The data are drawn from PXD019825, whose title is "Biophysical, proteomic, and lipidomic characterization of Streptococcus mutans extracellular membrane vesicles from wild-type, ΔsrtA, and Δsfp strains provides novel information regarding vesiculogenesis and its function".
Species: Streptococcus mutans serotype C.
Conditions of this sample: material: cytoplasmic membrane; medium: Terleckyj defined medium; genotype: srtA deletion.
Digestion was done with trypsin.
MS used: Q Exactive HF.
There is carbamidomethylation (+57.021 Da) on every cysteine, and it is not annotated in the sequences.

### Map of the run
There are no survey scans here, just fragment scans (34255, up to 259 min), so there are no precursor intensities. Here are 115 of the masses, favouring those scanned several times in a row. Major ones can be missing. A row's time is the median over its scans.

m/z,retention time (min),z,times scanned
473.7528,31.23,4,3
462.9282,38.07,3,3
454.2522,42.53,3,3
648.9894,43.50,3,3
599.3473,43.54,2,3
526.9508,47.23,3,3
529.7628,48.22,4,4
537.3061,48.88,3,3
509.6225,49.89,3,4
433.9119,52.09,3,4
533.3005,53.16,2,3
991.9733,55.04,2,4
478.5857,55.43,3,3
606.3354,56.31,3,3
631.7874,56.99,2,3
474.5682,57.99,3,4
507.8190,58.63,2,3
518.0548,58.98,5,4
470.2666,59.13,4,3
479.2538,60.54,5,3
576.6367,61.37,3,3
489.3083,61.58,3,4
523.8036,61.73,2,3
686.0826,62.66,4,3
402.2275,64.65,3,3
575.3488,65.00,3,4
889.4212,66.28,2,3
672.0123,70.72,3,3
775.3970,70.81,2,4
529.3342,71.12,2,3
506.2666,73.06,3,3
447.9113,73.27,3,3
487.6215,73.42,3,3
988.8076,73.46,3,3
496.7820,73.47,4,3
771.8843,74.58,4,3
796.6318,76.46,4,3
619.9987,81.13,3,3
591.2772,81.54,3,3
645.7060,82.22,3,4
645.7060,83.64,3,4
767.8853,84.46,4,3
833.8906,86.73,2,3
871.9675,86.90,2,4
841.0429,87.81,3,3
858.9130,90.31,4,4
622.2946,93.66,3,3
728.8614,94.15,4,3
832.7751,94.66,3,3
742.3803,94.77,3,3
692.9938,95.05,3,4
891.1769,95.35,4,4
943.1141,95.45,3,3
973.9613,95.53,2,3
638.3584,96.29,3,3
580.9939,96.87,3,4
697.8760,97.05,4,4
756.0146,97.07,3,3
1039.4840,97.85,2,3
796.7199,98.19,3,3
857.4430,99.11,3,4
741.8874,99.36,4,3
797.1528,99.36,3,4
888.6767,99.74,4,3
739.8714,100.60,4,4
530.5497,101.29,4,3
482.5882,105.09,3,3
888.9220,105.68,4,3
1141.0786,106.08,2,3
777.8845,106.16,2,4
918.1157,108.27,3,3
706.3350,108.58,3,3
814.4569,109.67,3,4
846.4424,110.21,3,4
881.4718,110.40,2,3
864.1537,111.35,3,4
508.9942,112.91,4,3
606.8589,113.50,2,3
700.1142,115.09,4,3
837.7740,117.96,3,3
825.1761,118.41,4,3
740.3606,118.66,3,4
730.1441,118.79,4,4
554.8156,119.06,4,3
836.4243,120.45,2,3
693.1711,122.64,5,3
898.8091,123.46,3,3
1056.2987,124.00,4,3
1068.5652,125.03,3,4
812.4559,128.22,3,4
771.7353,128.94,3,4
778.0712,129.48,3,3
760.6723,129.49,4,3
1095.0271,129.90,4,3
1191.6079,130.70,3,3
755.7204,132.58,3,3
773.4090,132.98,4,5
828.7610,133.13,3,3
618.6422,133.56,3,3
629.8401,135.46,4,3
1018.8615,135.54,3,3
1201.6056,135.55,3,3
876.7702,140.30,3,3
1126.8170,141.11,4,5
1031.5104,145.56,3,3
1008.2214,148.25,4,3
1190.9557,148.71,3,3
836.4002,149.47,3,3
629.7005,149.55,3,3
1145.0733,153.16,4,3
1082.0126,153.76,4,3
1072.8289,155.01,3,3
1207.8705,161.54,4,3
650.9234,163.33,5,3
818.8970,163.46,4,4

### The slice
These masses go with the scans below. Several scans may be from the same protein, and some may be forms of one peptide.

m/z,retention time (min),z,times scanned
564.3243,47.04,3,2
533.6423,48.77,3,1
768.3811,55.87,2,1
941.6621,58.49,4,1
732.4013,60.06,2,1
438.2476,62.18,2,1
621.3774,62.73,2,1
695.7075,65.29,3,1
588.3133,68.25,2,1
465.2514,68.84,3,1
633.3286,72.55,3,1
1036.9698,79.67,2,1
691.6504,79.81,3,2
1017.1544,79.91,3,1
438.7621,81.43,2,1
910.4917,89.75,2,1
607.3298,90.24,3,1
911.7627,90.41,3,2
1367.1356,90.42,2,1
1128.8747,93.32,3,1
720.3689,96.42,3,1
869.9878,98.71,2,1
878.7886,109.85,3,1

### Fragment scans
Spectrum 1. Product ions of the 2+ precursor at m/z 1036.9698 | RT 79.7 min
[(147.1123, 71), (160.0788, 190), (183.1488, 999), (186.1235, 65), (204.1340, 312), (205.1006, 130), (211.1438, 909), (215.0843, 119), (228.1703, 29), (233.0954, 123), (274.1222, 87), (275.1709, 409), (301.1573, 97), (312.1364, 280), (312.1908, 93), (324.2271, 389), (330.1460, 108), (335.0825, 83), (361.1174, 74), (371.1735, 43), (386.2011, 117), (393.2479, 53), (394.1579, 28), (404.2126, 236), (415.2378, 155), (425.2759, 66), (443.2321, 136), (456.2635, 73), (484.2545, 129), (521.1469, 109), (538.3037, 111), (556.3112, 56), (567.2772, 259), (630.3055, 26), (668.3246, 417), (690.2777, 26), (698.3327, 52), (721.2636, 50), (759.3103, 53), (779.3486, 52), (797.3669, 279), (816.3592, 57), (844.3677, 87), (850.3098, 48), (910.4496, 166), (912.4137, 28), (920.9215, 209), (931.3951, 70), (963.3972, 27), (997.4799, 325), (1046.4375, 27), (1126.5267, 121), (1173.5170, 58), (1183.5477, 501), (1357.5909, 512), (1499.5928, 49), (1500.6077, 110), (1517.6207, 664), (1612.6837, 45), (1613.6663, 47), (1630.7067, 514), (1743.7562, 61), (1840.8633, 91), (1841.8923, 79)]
Putative peptide: ITYGDYAEYTKTDEFEK
Assignment confidence: 0.60
Other contenders: another sequence or form, probability 0.40
From: Gramicidin S synthetase (SMU_1341c, Q8DTJ6), if the peptide is right
Ions assigned: y(1) = 147.1123 | y(8) = 997.4799

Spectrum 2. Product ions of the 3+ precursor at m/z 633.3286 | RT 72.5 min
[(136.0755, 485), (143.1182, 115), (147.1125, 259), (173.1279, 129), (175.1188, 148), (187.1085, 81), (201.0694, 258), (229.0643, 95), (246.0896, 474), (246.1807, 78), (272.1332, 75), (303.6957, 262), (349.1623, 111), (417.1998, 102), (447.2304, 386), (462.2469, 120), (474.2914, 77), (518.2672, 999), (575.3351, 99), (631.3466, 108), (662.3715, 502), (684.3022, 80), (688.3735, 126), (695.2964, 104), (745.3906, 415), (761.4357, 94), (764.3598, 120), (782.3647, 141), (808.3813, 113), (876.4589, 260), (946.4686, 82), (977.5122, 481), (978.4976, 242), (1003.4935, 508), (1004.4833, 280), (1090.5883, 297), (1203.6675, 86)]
Putative peptide: MNTPNHLITDVSTDLVK
Assignment confidence: 0.99
Other contenders: nothing close
From: Gramicidin S synthetase (SMU_1341c, Q8DTJ6)
Ions assigned: y(1) = 147.1125 | b(2)-NH3 = 229.0643 | b(2) = 246.0896 | y(2) = 246.1807 | internal PNH = 349.1623 | internal STDL = 417.1998 | internal PNHL = 462.2469 | y(4) = 474.2914 | y(5) = 575.3351 | y(6) = 662.3715 | b(6) = 695.2964 | y(7) = 761.4357 | b(7) = 808.3813 | y(8) = 876.4589 | y(9) = 977.5122 | b(9)-H2O = 1004.4833 | y(10) = 1090.5883 | y(11) = 1203.6675

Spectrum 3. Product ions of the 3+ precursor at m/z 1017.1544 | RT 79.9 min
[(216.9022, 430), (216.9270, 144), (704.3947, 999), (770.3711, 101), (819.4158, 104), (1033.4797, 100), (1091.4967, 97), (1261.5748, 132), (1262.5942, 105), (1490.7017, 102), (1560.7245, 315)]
Putative peptide: ALDDTSVNSEVTGTVAEVNNDVDPSGKTSK
Assignment confidence: 0.60
Other contenders: another sequence or form, probability 0.40
From: Efflux RND transporter periplasmic adaptor subunit (IGS65_003825, A0AAX1K4G5), if the peptide is right
Ions assigned: y(7) = 704.3947 | y(8) = 819.4158 | b(16) = 1560.7245

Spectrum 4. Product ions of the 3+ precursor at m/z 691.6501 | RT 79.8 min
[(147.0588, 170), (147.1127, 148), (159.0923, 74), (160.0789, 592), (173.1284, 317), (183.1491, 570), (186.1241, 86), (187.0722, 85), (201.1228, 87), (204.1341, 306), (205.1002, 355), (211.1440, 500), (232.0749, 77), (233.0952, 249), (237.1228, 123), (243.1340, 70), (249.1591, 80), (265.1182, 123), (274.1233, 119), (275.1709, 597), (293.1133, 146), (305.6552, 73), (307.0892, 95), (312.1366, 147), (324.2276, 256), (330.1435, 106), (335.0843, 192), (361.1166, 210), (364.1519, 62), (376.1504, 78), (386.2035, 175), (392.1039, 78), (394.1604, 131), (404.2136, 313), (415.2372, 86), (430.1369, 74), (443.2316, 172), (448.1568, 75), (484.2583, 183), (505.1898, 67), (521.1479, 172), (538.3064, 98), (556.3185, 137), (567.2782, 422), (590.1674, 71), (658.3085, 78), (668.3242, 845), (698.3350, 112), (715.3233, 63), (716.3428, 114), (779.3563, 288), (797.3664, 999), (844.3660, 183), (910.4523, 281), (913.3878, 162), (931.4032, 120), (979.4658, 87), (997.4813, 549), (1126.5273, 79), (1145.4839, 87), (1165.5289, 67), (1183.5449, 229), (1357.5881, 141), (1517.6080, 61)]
Putative peptide: ITYGDYAEYTKTDEFEK
Assignment confidence: 0.60
Other contenders: another sequence or form, probability 0.40
From: Gramicidin S synthetase (SMU_1341c, Q8DTJ6), if the peptide is right
Ions assigned: y(1) = 147.1127 | b(8) = 913.3878 | y(8)-H2O = 979.4658 | y(8) = 997.4813

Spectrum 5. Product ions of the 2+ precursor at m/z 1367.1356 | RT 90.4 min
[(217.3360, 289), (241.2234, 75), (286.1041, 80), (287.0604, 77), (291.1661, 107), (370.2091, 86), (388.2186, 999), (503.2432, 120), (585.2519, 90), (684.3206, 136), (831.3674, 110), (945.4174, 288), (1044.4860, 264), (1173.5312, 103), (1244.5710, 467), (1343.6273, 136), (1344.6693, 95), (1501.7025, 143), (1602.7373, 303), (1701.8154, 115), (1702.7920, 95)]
Putative peptide: ALDDTSVNSEVTGTVAEVNNDVDPSGK
Assignment confidence: 0.90
Other contenders: nothing close
From: Efflux RND transporter periplasmic adaptor subunit (IGS65_003825, A0AAX1K4G5)
Ions assigned: y(3) = 291.1661 | y(4)-H2O = 370.2091 | y(4) = 388.2186 | y(5) = 503.2432 | b(6)-H2O = 585.2519 | b(7)-H2O = 684.3206 | y(8) = 831.3674 | y(9) = 945.4174 | y(10) = 1044.4860 | y(11) = 1173.5312 | y(12) = 1244.5710 | y(13) = 1343.6273 | y(15) = 1501.7025 | y(16) = 1602.7373 | y(17) = 1701.8154

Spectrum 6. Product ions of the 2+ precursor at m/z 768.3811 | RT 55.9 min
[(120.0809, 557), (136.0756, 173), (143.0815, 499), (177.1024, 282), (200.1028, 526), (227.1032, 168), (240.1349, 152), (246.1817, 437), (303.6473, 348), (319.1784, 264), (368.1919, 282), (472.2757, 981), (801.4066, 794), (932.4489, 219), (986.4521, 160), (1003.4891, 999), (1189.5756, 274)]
Putative peptide: AAGFSVAMGNASPEVK
Assignment confidence: 0.99
Other contenders: nothing close
From: Cof-type HAD-IIB family hydrolase (IGS65_005730, A0AAX1K0Z1)
Ions assigned: Imm-F = 120.0809 | b(2) = 143.0815 | b(3) = 200.1028 | internal PE = 227.1032 | y(2) = 246.1817 | y(4) = 472.2757 | y(8) = 801.4066 | y(9) = 932.4489 | y(10)-NH3 = 986.4521 | y(10) = 1003.4891 | y(12) = 1189.5756

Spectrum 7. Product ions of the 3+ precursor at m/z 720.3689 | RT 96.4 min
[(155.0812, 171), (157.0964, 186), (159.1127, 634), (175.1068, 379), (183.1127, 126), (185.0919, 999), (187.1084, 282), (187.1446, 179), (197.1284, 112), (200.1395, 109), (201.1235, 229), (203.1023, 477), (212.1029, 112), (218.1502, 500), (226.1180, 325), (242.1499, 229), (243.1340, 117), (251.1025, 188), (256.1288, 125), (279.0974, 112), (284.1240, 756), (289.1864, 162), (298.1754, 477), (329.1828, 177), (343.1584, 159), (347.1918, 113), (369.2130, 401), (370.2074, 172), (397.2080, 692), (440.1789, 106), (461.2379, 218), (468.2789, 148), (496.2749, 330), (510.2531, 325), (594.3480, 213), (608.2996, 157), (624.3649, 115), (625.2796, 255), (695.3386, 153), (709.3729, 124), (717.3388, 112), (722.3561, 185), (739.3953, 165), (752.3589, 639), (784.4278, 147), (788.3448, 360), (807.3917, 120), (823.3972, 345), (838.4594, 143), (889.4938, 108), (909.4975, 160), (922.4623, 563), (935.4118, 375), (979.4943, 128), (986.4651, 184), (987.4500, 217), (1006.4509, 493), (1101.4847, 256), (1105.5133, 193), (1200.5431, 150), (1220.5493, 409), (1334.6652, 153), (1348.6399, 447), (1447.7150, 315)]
Putative peptide: TTLPGEIVKDVAFYDYEAK
Assignment confidence: 0.99
Other contenders: nothing close
From: D-alanine--D-alanine ligase (ddl, P95803)
Ions assigned: internal PG = 155.0812 | a(2) = 175.1068 | b(2)-H2O = 185.0919 | y(2)-H2O = 200.1395 | y(2)-NH3 = 201.1235 | b(2) = 203.1023 | y(2) = 218.1502 | internal EI = 243.1340 | internal YD-CO = 251.1025 | internal YD = 279.0974 | internal PGE = 284.1240 | b(3)-H2O = 298.1754 | y(3)-H2O = 329.1828 | y(3) = 347.1918 | internal TLPG = 369.2130 | internal LPGE = 397.2080 | internal PGEIV = 496.2749 | y(4) = 510.2531 | y(5) = 625.2796 | y(6) = 788.3448 | y(16)(2+) = 922.4623 | y(7) = 935.4118 | y(8) = 1006.4509 | y(9) = 1105.5133 | y(10) = 1220.5493 | y(11) = 1348.6399 | y(12) = 1447.7150
Apparently also in the isolation window: SVDSSIQIQVDYAGSFGDAAK, 3+, precursor 720.01. Ions: b(2) = 187.1084 | y(3) = 289.1864 | y(5) = 461.2379 | y(6) = 608.2996 | y(7) = 695.3386 | b(7) = 717.3388 | y(8) = 752.3589 | y(9) = 823.3972 | y(11) = 1101.4847

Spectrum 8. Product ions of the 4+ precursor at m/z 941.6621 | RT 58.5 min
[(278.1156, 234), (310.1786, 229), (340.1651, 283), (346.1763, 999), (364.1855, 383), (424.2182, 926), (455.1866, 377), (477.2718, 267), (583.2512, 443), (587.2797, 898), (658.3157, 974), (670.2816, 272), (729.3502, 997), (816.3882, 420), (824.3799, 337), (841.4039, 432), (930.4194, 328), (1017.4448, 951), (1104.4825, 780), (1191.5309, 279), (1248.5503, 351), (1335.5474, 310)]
Putative peptide: ISYISNYPNQDQSSQSQAADSSGSGSSSNSAAYNYK
Assignment confidence: 0.90
Other contenders: nothing close
From: Efflux RND transporter periplasmic adaptor subunit (IGS65_003825, A0AAX1K4G5)
Ions assigned: y(2) = 310.1786 | b(3)-H2O = 346.1763 | b(3) = 364.1855 | y(3) = 424.2182 | internal PNQD = 455.1866 | b(4) = 477.2718 | y(4) = 587.2797 | y(5) = 658.3157 | y(6) = 729.3502 | y(7) = 816.3882 | b(7)-NH3 = 824.3799 | b(7) = 841.4039 | y(8) = 930.4194 | y(9) = 1017.4448 | y(10) = 1104.4825 | y(11) = 1191.5309 | y(12) = 1248.5503

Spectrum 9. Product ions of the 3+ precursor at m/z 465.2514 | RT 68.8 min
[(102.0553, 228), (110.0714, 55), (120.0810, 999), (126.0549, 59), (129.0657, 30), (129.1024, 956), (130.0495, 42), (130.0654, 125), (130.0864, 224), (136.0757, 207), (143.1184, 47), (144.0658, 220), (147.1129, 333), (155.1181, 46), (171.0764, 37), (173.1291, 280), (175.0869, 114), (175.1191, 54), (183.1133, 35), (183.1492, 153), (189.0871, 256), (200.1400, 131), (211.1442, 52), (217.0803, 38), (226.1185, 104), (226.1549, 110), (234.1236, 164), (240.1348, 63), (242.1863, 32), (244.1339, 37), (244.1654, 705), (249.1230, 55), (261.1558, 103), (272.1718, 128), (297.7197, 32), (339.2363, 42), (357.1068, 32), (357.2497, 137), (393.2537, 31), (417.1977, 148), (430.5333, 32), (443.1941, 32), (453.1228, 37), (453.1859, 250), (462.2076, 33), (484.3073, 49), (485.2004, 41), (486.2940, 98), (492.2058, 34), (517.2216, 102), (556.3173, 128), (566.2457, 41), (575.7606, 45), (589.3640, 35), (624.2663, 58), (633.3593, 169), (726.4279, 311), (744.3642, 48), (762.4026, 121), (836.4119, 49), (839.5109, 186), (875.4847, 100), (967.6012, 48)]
Putative peptide: NFEKIEFELPK
Assignment confidence: 0.99
Other contenders: nothing close
From: Gramicidin S synthetase (SMU_1341c, Q8DTJ6)
Ions assigned: Imm-E = 102.0553 | Imm-F = 120.0810 | y(1)-H2O = 129.1024 | y(1)-NH3 = 130.0864 | y(1) = 147.1129 | y(2)-H2O = 226.1549 | a(2) = 234.1236 | y(2) = 244.1654 | y(3)-H2O = 339.2363 | y(3) = 357.2497 | y(4) = 486.2940 | y(5) = 633.3593 | y(6) = 762.4026 | y(7) = 875.4847

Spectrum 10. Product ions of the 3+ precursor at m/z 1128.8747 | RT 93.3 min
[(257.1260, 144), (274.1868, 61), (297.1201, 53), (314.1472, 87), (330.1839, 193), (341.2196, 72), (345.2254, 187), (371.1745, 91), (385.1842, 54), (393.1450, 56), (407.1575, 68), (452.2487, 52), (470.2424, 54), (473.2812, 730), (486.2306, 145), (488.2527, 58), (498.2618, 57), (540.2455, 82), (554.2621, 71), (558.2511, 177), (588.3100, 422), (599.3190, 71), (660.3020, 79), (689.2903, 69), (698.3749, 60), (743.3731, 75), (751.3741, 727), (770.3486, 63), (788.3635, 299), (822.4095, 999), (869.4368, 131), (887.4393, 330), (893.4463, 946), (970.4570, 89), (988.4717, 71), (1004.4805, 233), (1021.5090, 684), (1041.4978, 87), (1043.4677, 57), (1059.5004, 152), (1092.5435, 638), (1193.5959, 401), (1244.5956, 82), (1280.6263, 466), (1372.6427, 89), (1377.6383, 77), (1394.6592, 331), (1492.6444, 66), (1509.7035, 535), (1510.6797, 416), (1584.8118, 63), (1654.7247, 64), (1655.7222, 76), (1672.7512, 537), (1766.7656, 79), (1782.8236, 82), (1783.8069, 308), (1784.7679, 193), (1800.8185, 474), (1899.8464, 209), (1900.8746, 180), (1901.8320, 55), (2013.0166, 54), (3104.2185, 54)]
Putative peptide: VMVSAGDQVTAGQQLVQYDNSTAQAAYDQAVR
Assignment confidence: 0.99
Other contenders: nothing close
From: Efflux RND transporter periplasmic adaptor subunit (IGS65_003825, A0AAX1K4G5)
Ions assigned: internal QQ = 257.1260 | y(2) = 274.1868 | internal GQQ = 314.1472 | b(3) = 330.1839 | internal QLV = 341.2196 | y(3) = 345.2254 | internal AGQQ = 385.1842 | internal QYD = 407.1575 | b(5)-H2O = 470.2424 | y(4) = 473.2812 | b(5) = 488.2527 | y(5) = 588.3100 | b(7) = 660.3020 | y(6) = 751.3741 | b(8)-H2O = 770.3486 | b(8) = 788.3635 | y(7) = 822.4095 | b(9) = 887.4393 | y(8) = 893.4463 | b(10)-H2O = 970.4570 | b(10) = 988.4717 | y(9)-NH3 = 1004.4805 | y(9) = 1021.5090 | b(11)-H2O = 1041.4978 | b(11) = 1059.5004 | y(10) = 1092.5435 | y(11) = 1193.5959 | b(13) = 1244.5956 | y(12) = 1280.6263 | b(14) = 1372.6427 | y(13)-NH3 = 1377.6383 | y(13) = 1394.6592 | y(14)-NH3 = 1492.6444 | y(14) = 1509.7035 | b(16) = 1584.8118 | y(15)-H2O = 1654.7247 | y(15)-NH3 = 1655.7222 | y(15) = 1672.7512 | y(16)-H2O = 1782.8236 | y(16)-NH3 = 1783.8069 | y(16) = 1800.8185

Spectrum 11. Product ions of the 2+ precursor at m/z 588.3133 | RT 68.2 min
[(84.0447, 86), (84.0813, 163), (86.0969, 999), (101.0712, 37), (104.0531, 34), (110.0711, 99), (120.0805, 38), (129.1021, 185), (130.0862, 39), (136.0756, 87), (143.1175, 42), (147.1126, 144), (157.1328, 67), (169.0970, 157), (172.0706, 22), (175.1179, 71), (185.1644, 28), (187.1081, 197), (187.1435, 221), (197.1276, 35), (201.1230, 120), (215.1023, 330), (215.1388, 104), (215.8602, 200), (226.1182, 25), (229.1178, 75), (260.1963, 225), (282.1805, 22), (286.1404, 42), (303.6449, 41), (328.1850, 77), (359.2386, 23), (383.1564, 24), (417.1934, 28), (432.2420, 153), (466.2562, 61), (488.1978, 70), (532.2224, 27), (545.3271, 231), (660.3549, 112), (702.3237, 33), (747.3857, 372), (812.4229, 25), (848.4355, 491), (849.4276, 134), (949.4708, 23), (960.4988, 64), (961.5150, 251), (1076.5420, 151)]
Putative peptide: VDLTSDIGDLK
Assignment confidence: 0.99
Other contenders: nothing close
From: Efflux RND transporter periplasmic adaptor subunit (IGS65_003825, A0AAX1K4G5)
Ions assigned: Imm-K-NH3 = 84.0813 | Imm-L/I = 86.0969 | y(1)-H2O = 129.1021 | y(1)-NH3 = 130.0862 | y(1) = 147.1126 | a(2) = 187.1081 | internal LT-CO = 187.1435 | internal LT-H2O = 197.1276 | internal DL-CO = 201.1230 | b(2) = 215.1023 | internal LT = 215.1388 | internal DL = 229.1178 | y(2) = 260.1963 | internal DIG = 286.1404 | b(3) = 328.1850 | internal DLTS = 417.1934 | y(4) = 432.2420 | y(5) = 545.3271 | y(6) = 660.3549 | y(7) = 747.3857 | y(8) = 848.4355 | y(9) = 961.5150 | y(10) = 1076.5420

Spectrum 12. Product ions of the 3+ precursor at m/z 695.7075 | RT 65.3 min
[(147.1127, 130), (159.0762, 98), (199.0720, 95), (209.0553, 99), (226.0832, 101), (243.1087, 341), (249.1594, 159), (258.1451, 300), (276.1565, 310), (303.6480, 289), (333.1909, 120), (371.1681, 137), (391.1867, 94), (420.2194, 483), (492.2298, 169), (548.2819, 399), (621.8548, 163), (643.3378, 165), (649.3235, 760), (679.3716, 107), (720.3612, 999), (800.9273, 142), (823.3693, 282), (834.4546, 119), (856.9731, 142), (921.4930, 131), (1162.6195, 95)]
Putative peptide: NQQILEDARPSIIITDEK as its M+2 isotope
Assignment confidence: 0.90
Other contenders: nothing close
From: Gramicidin S synthetase (SMU_1341c, Q8DTJ6)
Ions assigned: y(1) = 147.1127 | b(2)-NH3 = 226.0832 | b(2) = 243.1087 | y(2)-H2O = 258.1451 | y(2) = 276.1565 | b(3) = 371.1681 | y(3) = 391.1867 | y(4) = 492.2298 | y(11)(2+) = 621.8548 | y(12)(2+) = 679.3716 | y(15)(2+) = 856.9731

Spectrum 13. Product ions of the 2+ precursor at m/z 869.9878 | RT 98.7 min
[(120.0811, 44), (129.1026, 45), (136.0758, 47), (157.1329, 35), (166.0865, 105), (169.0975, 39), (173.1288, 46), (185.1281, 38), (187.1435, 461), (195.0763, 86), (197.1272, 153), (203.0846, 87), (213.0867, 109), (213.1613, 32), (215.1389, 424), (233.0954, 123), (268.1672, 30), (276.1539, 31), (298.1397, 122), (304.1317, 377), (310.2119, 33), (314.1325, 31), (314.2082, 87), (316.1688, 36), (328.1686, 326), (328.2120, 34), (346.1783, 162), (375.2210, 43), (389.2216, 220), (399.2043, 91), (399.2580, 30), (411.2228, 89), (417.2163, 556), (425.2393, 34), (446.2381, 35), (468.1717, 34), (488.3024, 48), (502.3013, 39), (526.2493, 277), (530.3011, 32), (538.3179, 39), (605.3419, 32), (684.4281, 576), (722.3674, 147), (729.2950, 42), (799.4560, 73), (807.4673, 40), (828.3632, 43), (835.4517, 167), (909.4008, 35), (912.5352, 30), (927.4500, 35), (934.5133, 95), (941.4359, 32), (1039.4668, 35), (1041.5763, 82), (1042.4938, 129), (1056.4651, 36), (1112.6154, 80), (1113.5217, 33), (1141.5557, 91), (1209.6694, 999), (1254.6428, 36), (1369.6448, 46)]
Putative peptide: ITMAIPAEIDPVIVEK
Assignment confidence: 0.99
Other contenders: nothing close
From: D-alanine--D-alanine ligase (ddl, P95803)
Ions assigned: y(1)-H2O = 129.1026 | internal AI-CO = 157.1329 | internal PA = 169.0975 | internal AI = 185.1281 | a(2) = 187.1435 | b(2)-H2O = 197.1272 | internal MA = 203.0846 | internal DP = 213.0867 | internal VI = 213.1613 | b(2) = 215.1389 | internal TM = 233.0954 | y(2) = 276.1539 | internal PAE = 298.1397 | internal TMA = 304.1317 | internal PVI = 310.2119 | internal MAI = 316.1688 | b(3)-H2O = 328.1686 | b(3) = 346.1783 | y(3) = 375.2210 | a(4) = 389.2216 | b(4)-H2O = 399.2043 | internal IPAE = 411.2228 | b(4) = 417.2163 | internal IDPV = 425.2393 | y(4) = 488.3024 | a(5) = 502.3013 | internal PAEID = 526.2493 | b(5) = 530.3011 | internal PVIVE = 538.3179 | y(11)(2+) = 605.3419 | y(6) = 684.4281 | y(7) = 799.4560 | y(8) = 912.5352 | y(9) = 1041.5763 | y(10) = 1112.6154 | y(11) = 1209.6694

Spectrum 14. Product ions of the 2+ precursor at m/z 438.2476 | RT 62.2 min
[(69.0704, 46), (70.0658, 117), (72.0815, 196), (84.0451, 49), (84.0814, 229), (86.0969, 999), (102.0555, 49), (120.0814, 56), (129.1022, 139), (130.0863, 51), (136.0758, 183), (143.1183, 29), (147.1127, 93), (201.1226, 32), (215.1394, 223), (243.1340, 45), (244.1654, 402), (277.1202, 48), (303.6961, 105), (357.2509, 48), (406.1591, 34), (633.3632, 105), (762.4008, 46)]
Compared with scan 9, this peptide measures about 518.25 Da lighter. Shared peaks include scan 9's y(1), y(2), y(3), y(5) and y(6).
Putative peptide: IEFELPK
Assignment confidence: 0.99
Other contenders: nothing close
From: Gramicidin S synthetase (SMU_1341c, Q8DTJ6)
Ions assigned: Imm-P = 70.0658 | Imm-E-H2O = 84.0451 | Imm-K-NH3 = 84.0814 | Imm-L/I = 86.0969 | Imm-E = 102.0555 | Imm-F = 120.0814 | y(1)-H2O = 129.1022 | y(1)-NH3 = 130.0863 | y(1) = 147.1127 | a(2) = 215.1394 | b(2) = 243.1340 | y(2) = 244.1654 | internal EF = 277.1202 | y(3) = 357.2509 | internal EFE = 406.1591 | y(5) = 633.3632 | y(6) = 762.4008

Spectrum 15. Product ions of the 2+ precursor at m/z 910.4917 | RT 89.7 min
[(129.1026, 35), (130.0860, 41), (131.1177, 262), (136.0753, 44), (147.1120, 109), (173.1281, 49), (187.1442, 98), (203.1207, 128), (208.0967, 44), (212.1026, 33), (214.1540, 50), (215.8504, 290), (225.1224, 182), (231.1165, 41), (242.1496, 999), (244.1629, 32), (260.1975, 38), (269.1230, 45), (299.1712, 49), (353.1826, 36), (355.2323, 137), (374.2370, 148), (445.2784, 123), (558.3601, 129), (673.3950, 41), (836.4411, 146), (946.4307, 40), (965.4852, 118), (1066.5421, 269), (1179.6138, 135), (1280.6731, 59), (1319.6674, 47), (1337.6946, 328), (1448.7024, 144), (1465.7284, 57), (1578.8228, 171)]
Putative peptide: LQIQGTLTEYDLANIK
Assignment confidence: 0.99
Other contenders: nothing close
From: Efflux RND transporter periplasmic adaptor subunit (IGS65_003825, A0AAX1K4G5)
Ions assigned: y(1)-H2O = 129.1026 | y(1)-NH3 = 130.0860 | Imm-Y = 136.0753 | y(1) = 147.1120 | a(2) = 214.1540 | b(2)-NH3 = 225.1224 | b(2) = 242.1496 | y(2) = 260.1975 | internal IQG = 299.1712 | b(3) = 355.2323 | y(3) = 374.2370 | y(4) = 445.2784 | y(5) = 558.3601 | y(6) = 673.3950 | y(7) = 836.4411 | y(8) = 965.4852 | y(9) = 1066.5421 | y(10) = 1179.6138 | y(11) = 1280.6731 | y(12)-H2O = 1319.6674 | y(12) = 1337.6946 | y(13)-NH3 = 1448.7024 | y(13) = 1465.7284 | y(14) = 1578.8228

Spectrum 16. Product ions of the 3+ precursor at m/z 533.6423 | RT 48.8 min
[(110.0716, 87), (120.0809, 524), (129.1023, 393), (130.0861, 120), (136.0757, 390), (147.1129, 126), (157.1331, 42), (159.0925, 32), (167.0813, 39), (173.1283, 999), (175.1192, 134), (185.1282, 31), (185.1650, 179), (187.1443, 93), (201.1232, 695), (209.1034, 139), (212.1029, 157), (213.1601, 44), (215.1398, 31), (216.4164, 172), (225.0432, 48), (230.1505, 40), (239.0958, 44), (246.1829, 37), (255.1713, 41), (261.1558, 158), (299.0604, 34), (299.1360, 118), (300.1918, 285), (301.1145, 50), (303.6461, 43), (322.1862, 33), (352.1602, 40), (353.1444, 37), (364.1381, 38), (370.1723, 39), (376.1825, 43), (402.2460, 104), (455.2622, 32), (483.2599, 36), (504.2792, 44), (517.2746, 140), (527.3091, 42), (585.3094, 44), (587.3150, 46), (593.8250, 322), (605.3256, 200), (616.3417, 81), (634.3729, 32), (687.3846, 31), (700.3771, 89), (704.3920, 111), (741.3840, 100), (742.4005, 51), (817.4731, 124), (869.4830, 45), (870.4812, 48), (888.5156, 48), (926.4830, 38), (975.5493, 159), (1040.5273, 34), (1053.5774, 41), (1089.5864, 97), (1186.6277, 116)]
Putative peptide: SLVIPNSALVTKDNK
Assignment confidence: 0.99
Other contenders: nothing close
From: Efflux RND transporter periplasmic adaptor subunit (IGS65_003825, A0AAX1K4G5)
Ions assigned: y(1)-H2O = 129.1023 | y(1)-NH3 = 130.0861 | y(1) = 147.1129 | internal AL-CO = 157.1331 | a(2) = 173.1283 | internal AL = 185.1282 | internal LV-CO = 185.1650 | b(2) = 201.1232 | internal PN = 212.1029 | internal LV = 213.1601 | internal TK = 230.1505 | y(2) = 261.1558 | internal PNS = 299.1360 | b(3) = 300.1918 | internal PNSA = 370.1723 | y(3) = 376.1825 | internal PNSAL = 483.2599 | y(4) = 504.2792 | y(11)-NH3(2+) = 585.3094 | y(5)-H2O = 587.3150 | y(11)(2+) = 593.8250 | y(5) = 605.3256 | y(6) = 704.3920 | y(7) = 817.4731 | y(8) = 888.5156 | y(9) = 975.5493 | y(10) = 1089.5864

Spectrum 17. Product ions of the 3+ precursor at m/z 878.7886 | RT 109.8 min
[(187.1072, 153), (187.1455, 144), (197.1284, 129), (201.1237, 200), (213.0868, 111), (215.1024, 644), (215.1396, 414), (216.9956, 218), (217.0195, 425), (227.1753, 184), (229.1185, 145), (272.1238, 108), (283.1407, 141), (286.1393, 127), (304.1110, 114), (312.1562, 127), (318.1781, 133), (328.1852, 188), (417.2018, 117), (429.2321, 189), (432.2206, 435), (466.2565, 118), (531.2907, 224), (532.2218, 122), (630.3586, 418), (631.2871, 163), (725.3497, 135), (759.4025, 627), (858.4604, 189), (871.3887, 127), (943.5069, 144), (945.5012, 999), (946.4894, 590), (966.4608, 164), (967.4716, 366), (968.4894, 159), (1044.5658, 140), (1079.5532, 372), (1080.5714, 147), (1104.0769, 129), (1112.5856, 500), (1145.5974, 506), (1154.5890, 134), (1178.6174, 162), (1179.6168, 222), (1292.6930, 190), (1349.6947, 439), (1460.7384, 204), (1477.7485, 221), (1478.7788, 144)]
Putative peptide: VDLTSDIGDLKQGFTVSVEVVNGNK
Assignment confidence: 0.99
Other contenders: nothing close
From: Efflux RND transporter periplasmic adaptor subunit (IGS65_003825, A0AAX1K4G5)
Ions assigned: a(2) = 187.1072 | internal LT-CO = 187.1455 | internal LT-H2O = 197.1284 | internal TV = 201.1237 | b(2) = 215.1024 | internal LT = 215.1396 | internal DL = 229.1185 | internal DIG = 286.1393 | internal TSD = 304.1110 | y(3) = 318.1781 | b(3) = 328.1852 | b(4) = 429.2321 | y(4) = 432.2206 | y(5) = 531.2907 | y(6) = 630.3586 | b(6) = 631.2871 | y(7) = 759.4025 | y(8) = 858.4604 | y(9) = 945.5012 | y(10) = 1044.5658 | y(11) = 1145.5974 | b(23)-H2O(2+) = 1178.6174 | y(12) = 1292.6930 | y(13) = 1349.6947 | y(14)-NH3 = 1460.7384 | y(14) = 1477.7485

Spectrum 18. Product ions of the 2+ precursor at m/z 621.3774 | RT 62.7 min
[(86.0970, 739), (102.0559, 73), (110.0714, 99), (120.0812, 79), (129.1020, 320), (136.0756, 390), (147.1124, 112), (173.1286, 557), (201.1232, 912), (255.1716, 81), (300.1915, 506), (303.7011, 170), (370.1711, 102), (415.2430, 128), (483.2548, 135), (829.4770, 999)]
Compared with scan 16, the neutral mass is about 357.16 Da lighter. Recurring here: scan 16's b(2), b(3) and y(1). Shifted by that mass, divided by the ion's charge: that scan's y(11)(2+) to 415.2430 (y(8)(2+) here).
Putative peptide: SLVIPNSALVTK
Assignment confidence: 0.90
Other contenders: nothing close
From: Efflux RND transporter periplasmic adaptor subunit (IGS65_003825, A0AAX1K4G5)
Ions assigned: Imm-L/I = 86.0970 | y(1)-H2O = 129.1020 | y(1) = 147.1124 | a(2) = 173.1286 | b(2) = 201.1232 | b(3) = 300.1915 | internal PNSA = 370.1711 | y(8)(2+) = 415.2430 | internal PNSAL = 483.2548 | y(8) = 829.4770

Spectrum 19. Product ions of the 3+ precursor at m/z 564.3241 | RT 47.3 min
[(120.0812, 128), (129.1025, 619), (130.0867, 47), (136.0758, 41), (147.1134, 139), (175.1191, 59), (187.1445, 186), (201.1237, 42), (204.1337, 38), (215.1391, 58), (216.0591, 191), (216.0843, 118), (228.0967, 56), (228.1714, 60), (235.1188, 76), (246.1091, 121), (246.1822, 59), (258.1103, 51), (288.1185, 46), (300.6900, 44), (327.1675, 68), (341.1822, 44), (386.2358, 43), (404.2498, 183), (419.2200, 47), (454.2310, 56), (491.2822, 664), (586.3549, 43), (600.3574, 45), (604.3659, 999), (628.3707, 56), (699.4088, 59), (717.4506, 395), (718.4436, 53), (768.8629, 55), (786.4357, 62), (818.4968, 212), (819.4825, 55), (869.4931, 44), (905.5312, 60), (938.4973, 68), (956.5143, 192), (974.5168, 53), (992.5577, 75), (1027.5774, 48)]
Putative peptide: VKEGTIASSTLLSGTVK
Assignment confidence: 0.99
Other contenders: nothing close
From: Efflux RND transporter periplasmic adaptor subunit (IGS65_003825, A0AAX1K4G5)
Ions assigned: y(1)-H2O = 129.1025 | y(1)-NH3 = 130.0867 | y(1) = 147.1134 | internal TI-CO = 187.1445 | internal LS = 201.1237 | internal TI = 215.1391 | internal ASS-H2O = 228.0967 | b(2) = 228.1714 | internal ASS = 246.1091 | y(2) = 246.1822 | internal EGT = 288.1185 | y(4)-H2O = 386.2358 | y(4) = 404.2498 | y(5) = 491.2822 | y(6)-H2O = 586.3549 | y(6) = 604.3659 | b(6) = 628.3707 | b(7) = 699.4088 | y(7) = 717.4506 | b(8) = 786.4357 | y(8) = 818.4968 | y(9) = 905.5312 | b(10)-H2O = 956.5143 | b(10) = 974.5168 | y(10) = 992.5577

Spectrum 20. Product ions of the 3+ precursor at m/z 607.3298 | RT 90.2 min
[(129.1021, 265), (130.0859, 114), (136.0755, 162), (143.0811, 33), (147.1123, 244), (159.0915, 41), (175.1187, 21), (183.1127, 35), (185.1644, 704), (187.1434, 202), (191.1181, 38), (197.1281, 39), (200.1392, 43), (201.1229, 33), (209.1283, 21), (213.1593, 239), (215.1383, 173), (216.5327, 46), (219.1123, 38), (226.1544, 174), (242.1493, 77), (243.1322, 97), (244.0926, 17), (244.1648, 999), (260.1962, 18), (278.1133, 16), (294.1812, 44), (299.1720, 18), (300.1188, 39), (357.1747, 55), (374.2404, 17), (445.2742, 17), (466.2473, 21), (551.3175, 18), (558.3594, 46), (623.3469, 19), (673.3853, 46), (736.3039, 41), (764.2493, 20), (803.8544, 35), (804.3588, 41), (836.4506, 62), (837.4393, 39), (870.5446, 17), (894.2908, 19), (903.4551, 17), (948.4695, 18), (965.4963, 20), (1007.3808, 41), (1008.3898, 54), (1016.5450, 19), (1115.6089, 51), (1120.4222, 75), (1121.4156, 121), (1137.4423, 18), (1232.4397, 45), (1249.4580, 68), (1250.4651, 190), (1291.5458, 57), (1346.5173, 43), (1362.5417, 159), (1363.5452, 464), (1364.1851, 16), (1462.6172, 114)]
Same neutral mass as scan 15, at another charge and at about the same time. The peaks in common include scan 15's y(1), y(2), y(3), y(4), y(5), y(6), y(7) and y(8).
Putative peptide: LQIQGTLTEYDLANIK
Assignment confidence: 0.90
Other contenders: nothing close
From: Efflux RND transporter periplasmic adaptor subunit (IGS65_003825, A0AAX1K4G5)
Ions assigned: y(1)-H2O = 129.1021 | y(1)-NH3 = 130.0859 | Imm-Y = 136.0755 | y(1) = 147.1123 | b(2) = 242.1493 | y(2) = 260.1962 | y(3) = 374.2404 | y(4) = 445.2742 | y(5) = 558.3594 | b(6)-H2O = 623.3469 | y(6) = 673.3853 | y(7) = 836.4506 | y(8)-NH3 = 948.4695 | y(8) = 965.4963

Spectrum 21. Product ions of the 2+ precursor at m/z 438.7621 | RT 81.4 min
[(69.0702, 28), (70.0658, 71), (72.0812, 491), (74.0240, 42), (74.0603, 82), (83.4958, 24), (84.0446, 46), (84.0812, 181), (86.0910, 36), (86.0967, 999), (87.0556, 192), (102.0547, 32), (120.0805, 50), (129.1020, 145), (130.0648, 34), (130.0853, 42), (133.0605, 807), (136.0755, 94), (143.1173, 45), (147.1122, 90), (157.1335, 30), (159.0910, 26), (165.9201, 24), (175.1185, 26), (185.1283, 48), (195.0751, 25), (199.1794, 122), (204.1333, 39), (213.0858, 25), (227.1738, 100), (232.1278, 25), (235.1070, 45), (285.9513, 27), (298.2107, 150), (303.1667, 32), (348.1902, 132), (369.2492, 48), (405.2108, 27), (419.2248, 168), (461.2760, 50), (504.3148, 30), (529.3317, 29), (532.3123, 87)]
Putative peptide: ILALYAVN
Assignment confidence: 0.98
Other contenders: nothing close
From: Putative NrdI-like protein (nrdI, A0AAX1K2Y3)
Ions assigned: Imm-V = 72.0812 | Imm-L/I = 86.0967 | Imm-N = 87.0556 | y(1) = 133.0605 | Imm-Y = 136.0755 | internal LA-CO = 157.1335 | internal LA = 185.1283 | a(2) = 199.1794 | b(2) = 227.1738 | y(2) = 232.1278 | internal YA = 235.1070 | b(3) = 298.2107 | y(3) = 303.1667 | internal ALY = 348.1902 | internal ALYA = 419.2248 | internal LALY = 461.2760

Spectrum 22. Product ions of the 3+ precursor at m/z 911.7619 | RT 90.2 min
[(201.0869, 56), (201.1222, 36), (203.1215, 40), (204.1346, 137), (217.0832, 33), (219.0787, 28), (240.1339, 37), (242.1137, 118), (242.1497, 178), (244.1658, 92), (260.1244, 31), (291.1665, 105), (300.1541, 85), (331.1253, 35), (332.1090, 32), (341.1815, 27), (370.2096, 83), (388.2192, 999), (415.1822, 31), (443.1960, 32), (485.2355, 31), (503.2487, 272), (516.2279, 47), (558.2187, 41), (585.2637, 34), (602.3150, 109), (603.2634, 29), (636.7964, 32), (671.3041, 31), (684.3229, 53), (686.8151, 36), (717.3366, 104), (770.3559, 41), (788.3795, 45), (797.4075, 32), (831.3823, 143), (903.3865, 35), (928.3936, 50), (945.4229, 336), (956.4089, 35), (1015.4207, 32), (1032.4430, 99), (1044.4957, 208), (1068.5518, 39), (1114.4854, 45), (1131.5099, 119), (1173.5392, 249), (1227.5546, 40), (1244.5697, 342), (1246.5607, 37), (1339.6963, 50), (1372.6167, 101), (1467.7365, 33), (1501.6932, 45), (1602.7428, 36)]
The same neutral mass as scan 5, in a different charge state and at about the same time. Shared peaks include that scan's y(5), y(8), y(9), y(10), y(11), y(12), y(15) and y(16).
Putative peptide: ALDDTSVNSEVTGTVAEVNNDVDPSGK
Assignment confidence: 0.99
Other contenders: nothing close
From: Efflux RND transporter periplasmic adaptor subunit (IGS65_003825, A0AAX1K4G5)
Ions assigned: internal AE = 201.0869 | internal VT = 201.1222 | y(2) = 204.1346 | internal DT = 217.0832 | internal PSG = 242.1137 | internal TGT = 260.1244 | y(3) = 291.1665 | b(3) = 300.1541 | internal NSE = 331.1253 | internal DDT = 332.1090 | y(4)-H2O = 370.2096 | y(4) = 388.2192 | b(4) = 415.1822 | y(5)-H2O = 485.2355 | y(5) = 503.2487 | b(5) = 516.2279 | y(6) = 602.3150 | b(6) = 603.2634 | b(7)-H2O = 684.3229 | y(7) = 717.3366 | y(8) = 831.3823 | y(9)-NH3 = 928.3936 | y(9) = 945.4229 | b(10)-NH3 = 1015.4207 | b(10) = 1032.4430 | y(10) = 1044.4957 | b(11)-NH3 = 1114.4854 | b(11) = 1131.5099 | y(11) = 1173.5392 | y(12)-NH3 = 1227.5546 | y(12) = 1244.5697 | b(14)-H2O = 1372.6167 | y(15) = 1501.6932 | y(16) = 1602.7428

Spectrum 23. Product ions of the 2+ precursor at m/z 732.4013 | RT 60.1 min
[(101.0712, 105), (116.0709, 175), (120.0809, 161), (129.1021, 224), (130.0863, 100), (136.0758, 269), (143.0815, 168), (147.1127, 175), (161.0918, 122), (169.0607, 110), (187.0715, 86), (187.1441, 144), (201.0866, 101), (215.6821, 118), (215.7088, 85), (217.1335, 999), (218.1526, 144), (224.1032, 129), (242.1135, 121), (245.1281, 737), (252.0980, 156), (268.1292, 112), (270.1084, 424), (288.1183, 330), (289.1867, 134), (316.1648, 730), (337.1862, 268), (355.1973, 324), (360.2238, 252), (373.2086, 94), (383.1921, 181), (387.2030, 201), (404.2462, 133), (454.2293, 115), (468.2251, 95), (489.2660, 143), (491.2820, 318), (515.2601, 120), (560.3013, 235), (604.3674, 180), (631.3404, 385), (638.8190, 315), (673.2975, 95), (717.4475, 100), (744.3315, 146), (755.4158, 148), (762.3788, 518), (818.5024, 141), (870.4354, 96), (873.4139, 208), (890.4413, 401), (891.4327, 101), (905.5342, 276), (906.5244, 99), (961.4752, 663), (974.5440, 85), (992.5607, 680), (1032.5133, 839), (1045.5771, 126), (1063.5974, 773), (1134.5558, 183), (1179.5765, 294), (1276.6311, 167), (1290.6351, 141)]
Relative to scan 19, this peptide measures about 227.16 Da lighter. Shared peaks include scan 19's y(1), y(4), y(5), y(6), y(7), y(8), y(9) and y(10).
Putative peptide: EGTIASSTLLSGTVK
Assignment confidence: 0.99
Other contenders: nothing close
From: Efflux RND transporter periplasmic adaptor subunit (IGS65_003825, A0AAX1K4G5)
Ions assigned: y(1)-H2O = 129.1021 | y(1)-NH3 = 130.0863 | y(1) = 147.1127 | b(2)-H2O = 169.0607 | b(2) = 187.0715 | b(3)-H2O = 270.1084 | b(3) = 288.1183 | internal TIAS = 373.2086 | b(4)-H2O = 383.1921 | y(4) = 404.2462 | b(5)-H2O = 454.2293 | y(5) = 491.2820 | y(6) = 604.3674 | y(7) = 717.4475 | y(8) = 818.5024 | y(9) = 905.5342 | y(10)-H2O = 974.5440 | y(10) = 992.5607 | y(11)-H2O = 1045.5771 | y(11) = 1063.5974

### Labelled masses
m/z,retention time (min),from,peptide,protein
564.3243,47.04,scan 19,VKEGTIASSTLLSGTVK,Efflux RND transporter periplasmic adaptor subunit (A0AAX1K4G5)
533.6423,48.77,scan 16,SLVIPNSALVTKDNK,Efflux RND transporter periplasmic adaptor subunit (A0AAX1K4G5)
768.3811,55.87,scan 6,AAGFSVAMGNASPEVK,Cof-type HAD-IIB family hydrolase (A0AAX1K0Z1)
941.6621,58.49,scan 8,ISYISNYPNQDQSSQSQAADSSGSGSSSNSAAYNYK,Efflux RND transporter periplasmic adaptor subunit (A0AAX1K4G5)
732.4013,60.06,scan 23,EGTIASSTLLSGTVK,Efflux RND transporter periplasmic adaptor subunit (A0AAX1K4G5)
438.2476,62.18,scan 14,IEFELPK,Gramicidin S synthetase (Q8DTJ6)
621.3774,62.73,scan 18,SLVIPNSALVTK,Efflux RND transporter periplasmic adaptor subunit (A0AAX1K4G5)
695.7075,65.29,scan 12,NQQILEDARPSIIITDEK as its M+2 isotope,Gramicidin S synthetase (Q8DTJ6)
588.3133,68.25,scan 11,VDLTSDIGDLK,Efflux RND transporter periplasmic adaptor subunit (A0AAX1K4G5)
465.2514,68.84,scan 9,NFEKIEFELPK,Gramicidin S synthetase (Q8DTJ6)
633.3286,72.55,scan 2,MNTPNHLITDVSTDLVK,Gramicidin S synthetase (Q8DTJ6)
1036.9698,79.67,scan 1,ITYGDYAEYTKTDEFEK (uncertain),"Gramicidin S synthetase (Q8DTJ6), if the peptide is right"
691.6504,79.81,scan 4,ITYGDYAEYTKTDEFEK (uncertain),"Gramicidin S synthetase (Q8DTJ6), if the peptide is right"
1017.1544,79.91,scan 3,ALDDTSVNSEVTGTVAEVNNDVDPSGKTSK (uncertain),"Efflux RND transporter periplasmic adaptor subunit (A0AAX1K4G5), if the peptide is right"
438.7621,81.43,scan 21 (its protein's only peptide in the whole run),ILALYAVN,nrdI (rests on one peptide)
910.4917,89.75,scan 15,LQIQGTLTEYDLANIK,Efflux RND transporter periplasmic adaptor subunit (A0AAX1K4G5)
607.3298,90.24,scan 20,LQIQGTLTEYDLANIK,Efflux RND transporter periplasmic adaptor subunit (A0AAX1K4G5)
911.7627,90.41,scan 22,ALDDTSVNSEVTGTVAEVNNDVDPSGK,Efflux RND transporter periplasmic adaptor subunit (A0AAX1K4G5)
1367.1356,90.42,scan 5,ALDDTSVNSEVTGTVAEVNNDVDPSGK,Efflux RND transporter periplasmic adaptor subunit (A0AAX1K4G5)
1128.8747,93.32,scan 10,VMVSAGDQVTAGQQLVQYDNSTAQAAYDQAVR,Efflux RND transporter periplasmic adaptor subunit (A0AAX1K4G5)
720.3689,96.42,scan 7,TTLPGEIVKDVAFYDYEAK,ddl
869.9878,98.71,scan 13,ITMAIPAEIDPVIVEK,ddl
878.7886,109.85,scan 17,VDLTSDIGDLKQGFTVSVEVVNGNK,Efflux RND transporter periplasmic adaptor subunit (A0AAX1K4G5)

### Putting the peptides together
- Scans 2, 9, 12 and 14: 4 peptides of Gramicidin S synthetase (SMU_1341c, Q8DTJ6). These scans cover residues 1-17, 318-335 and 354-364 of its 1229 residues. Scans 1 and 4 may belong here too.
- Scans 5, 8, 10, 11, 15, 16, 17, 18, 19, 20, 22 and 23: 10 peptides of Efflux RND transporter periplasmic adaptor subunit (IGS65_003825, A0AAX1K4G5). These scans cover residues 53-69, 88-119, 217-243, 257-272 and 293-368 of its 433 residues. Scan 3 may belong here too.
- Scans 7 and 13: 2 peptides of D-alanine--D-alanine ligase (ddl, P95803). These scans cover residues 229-247 and 253-268 of its 349 residues.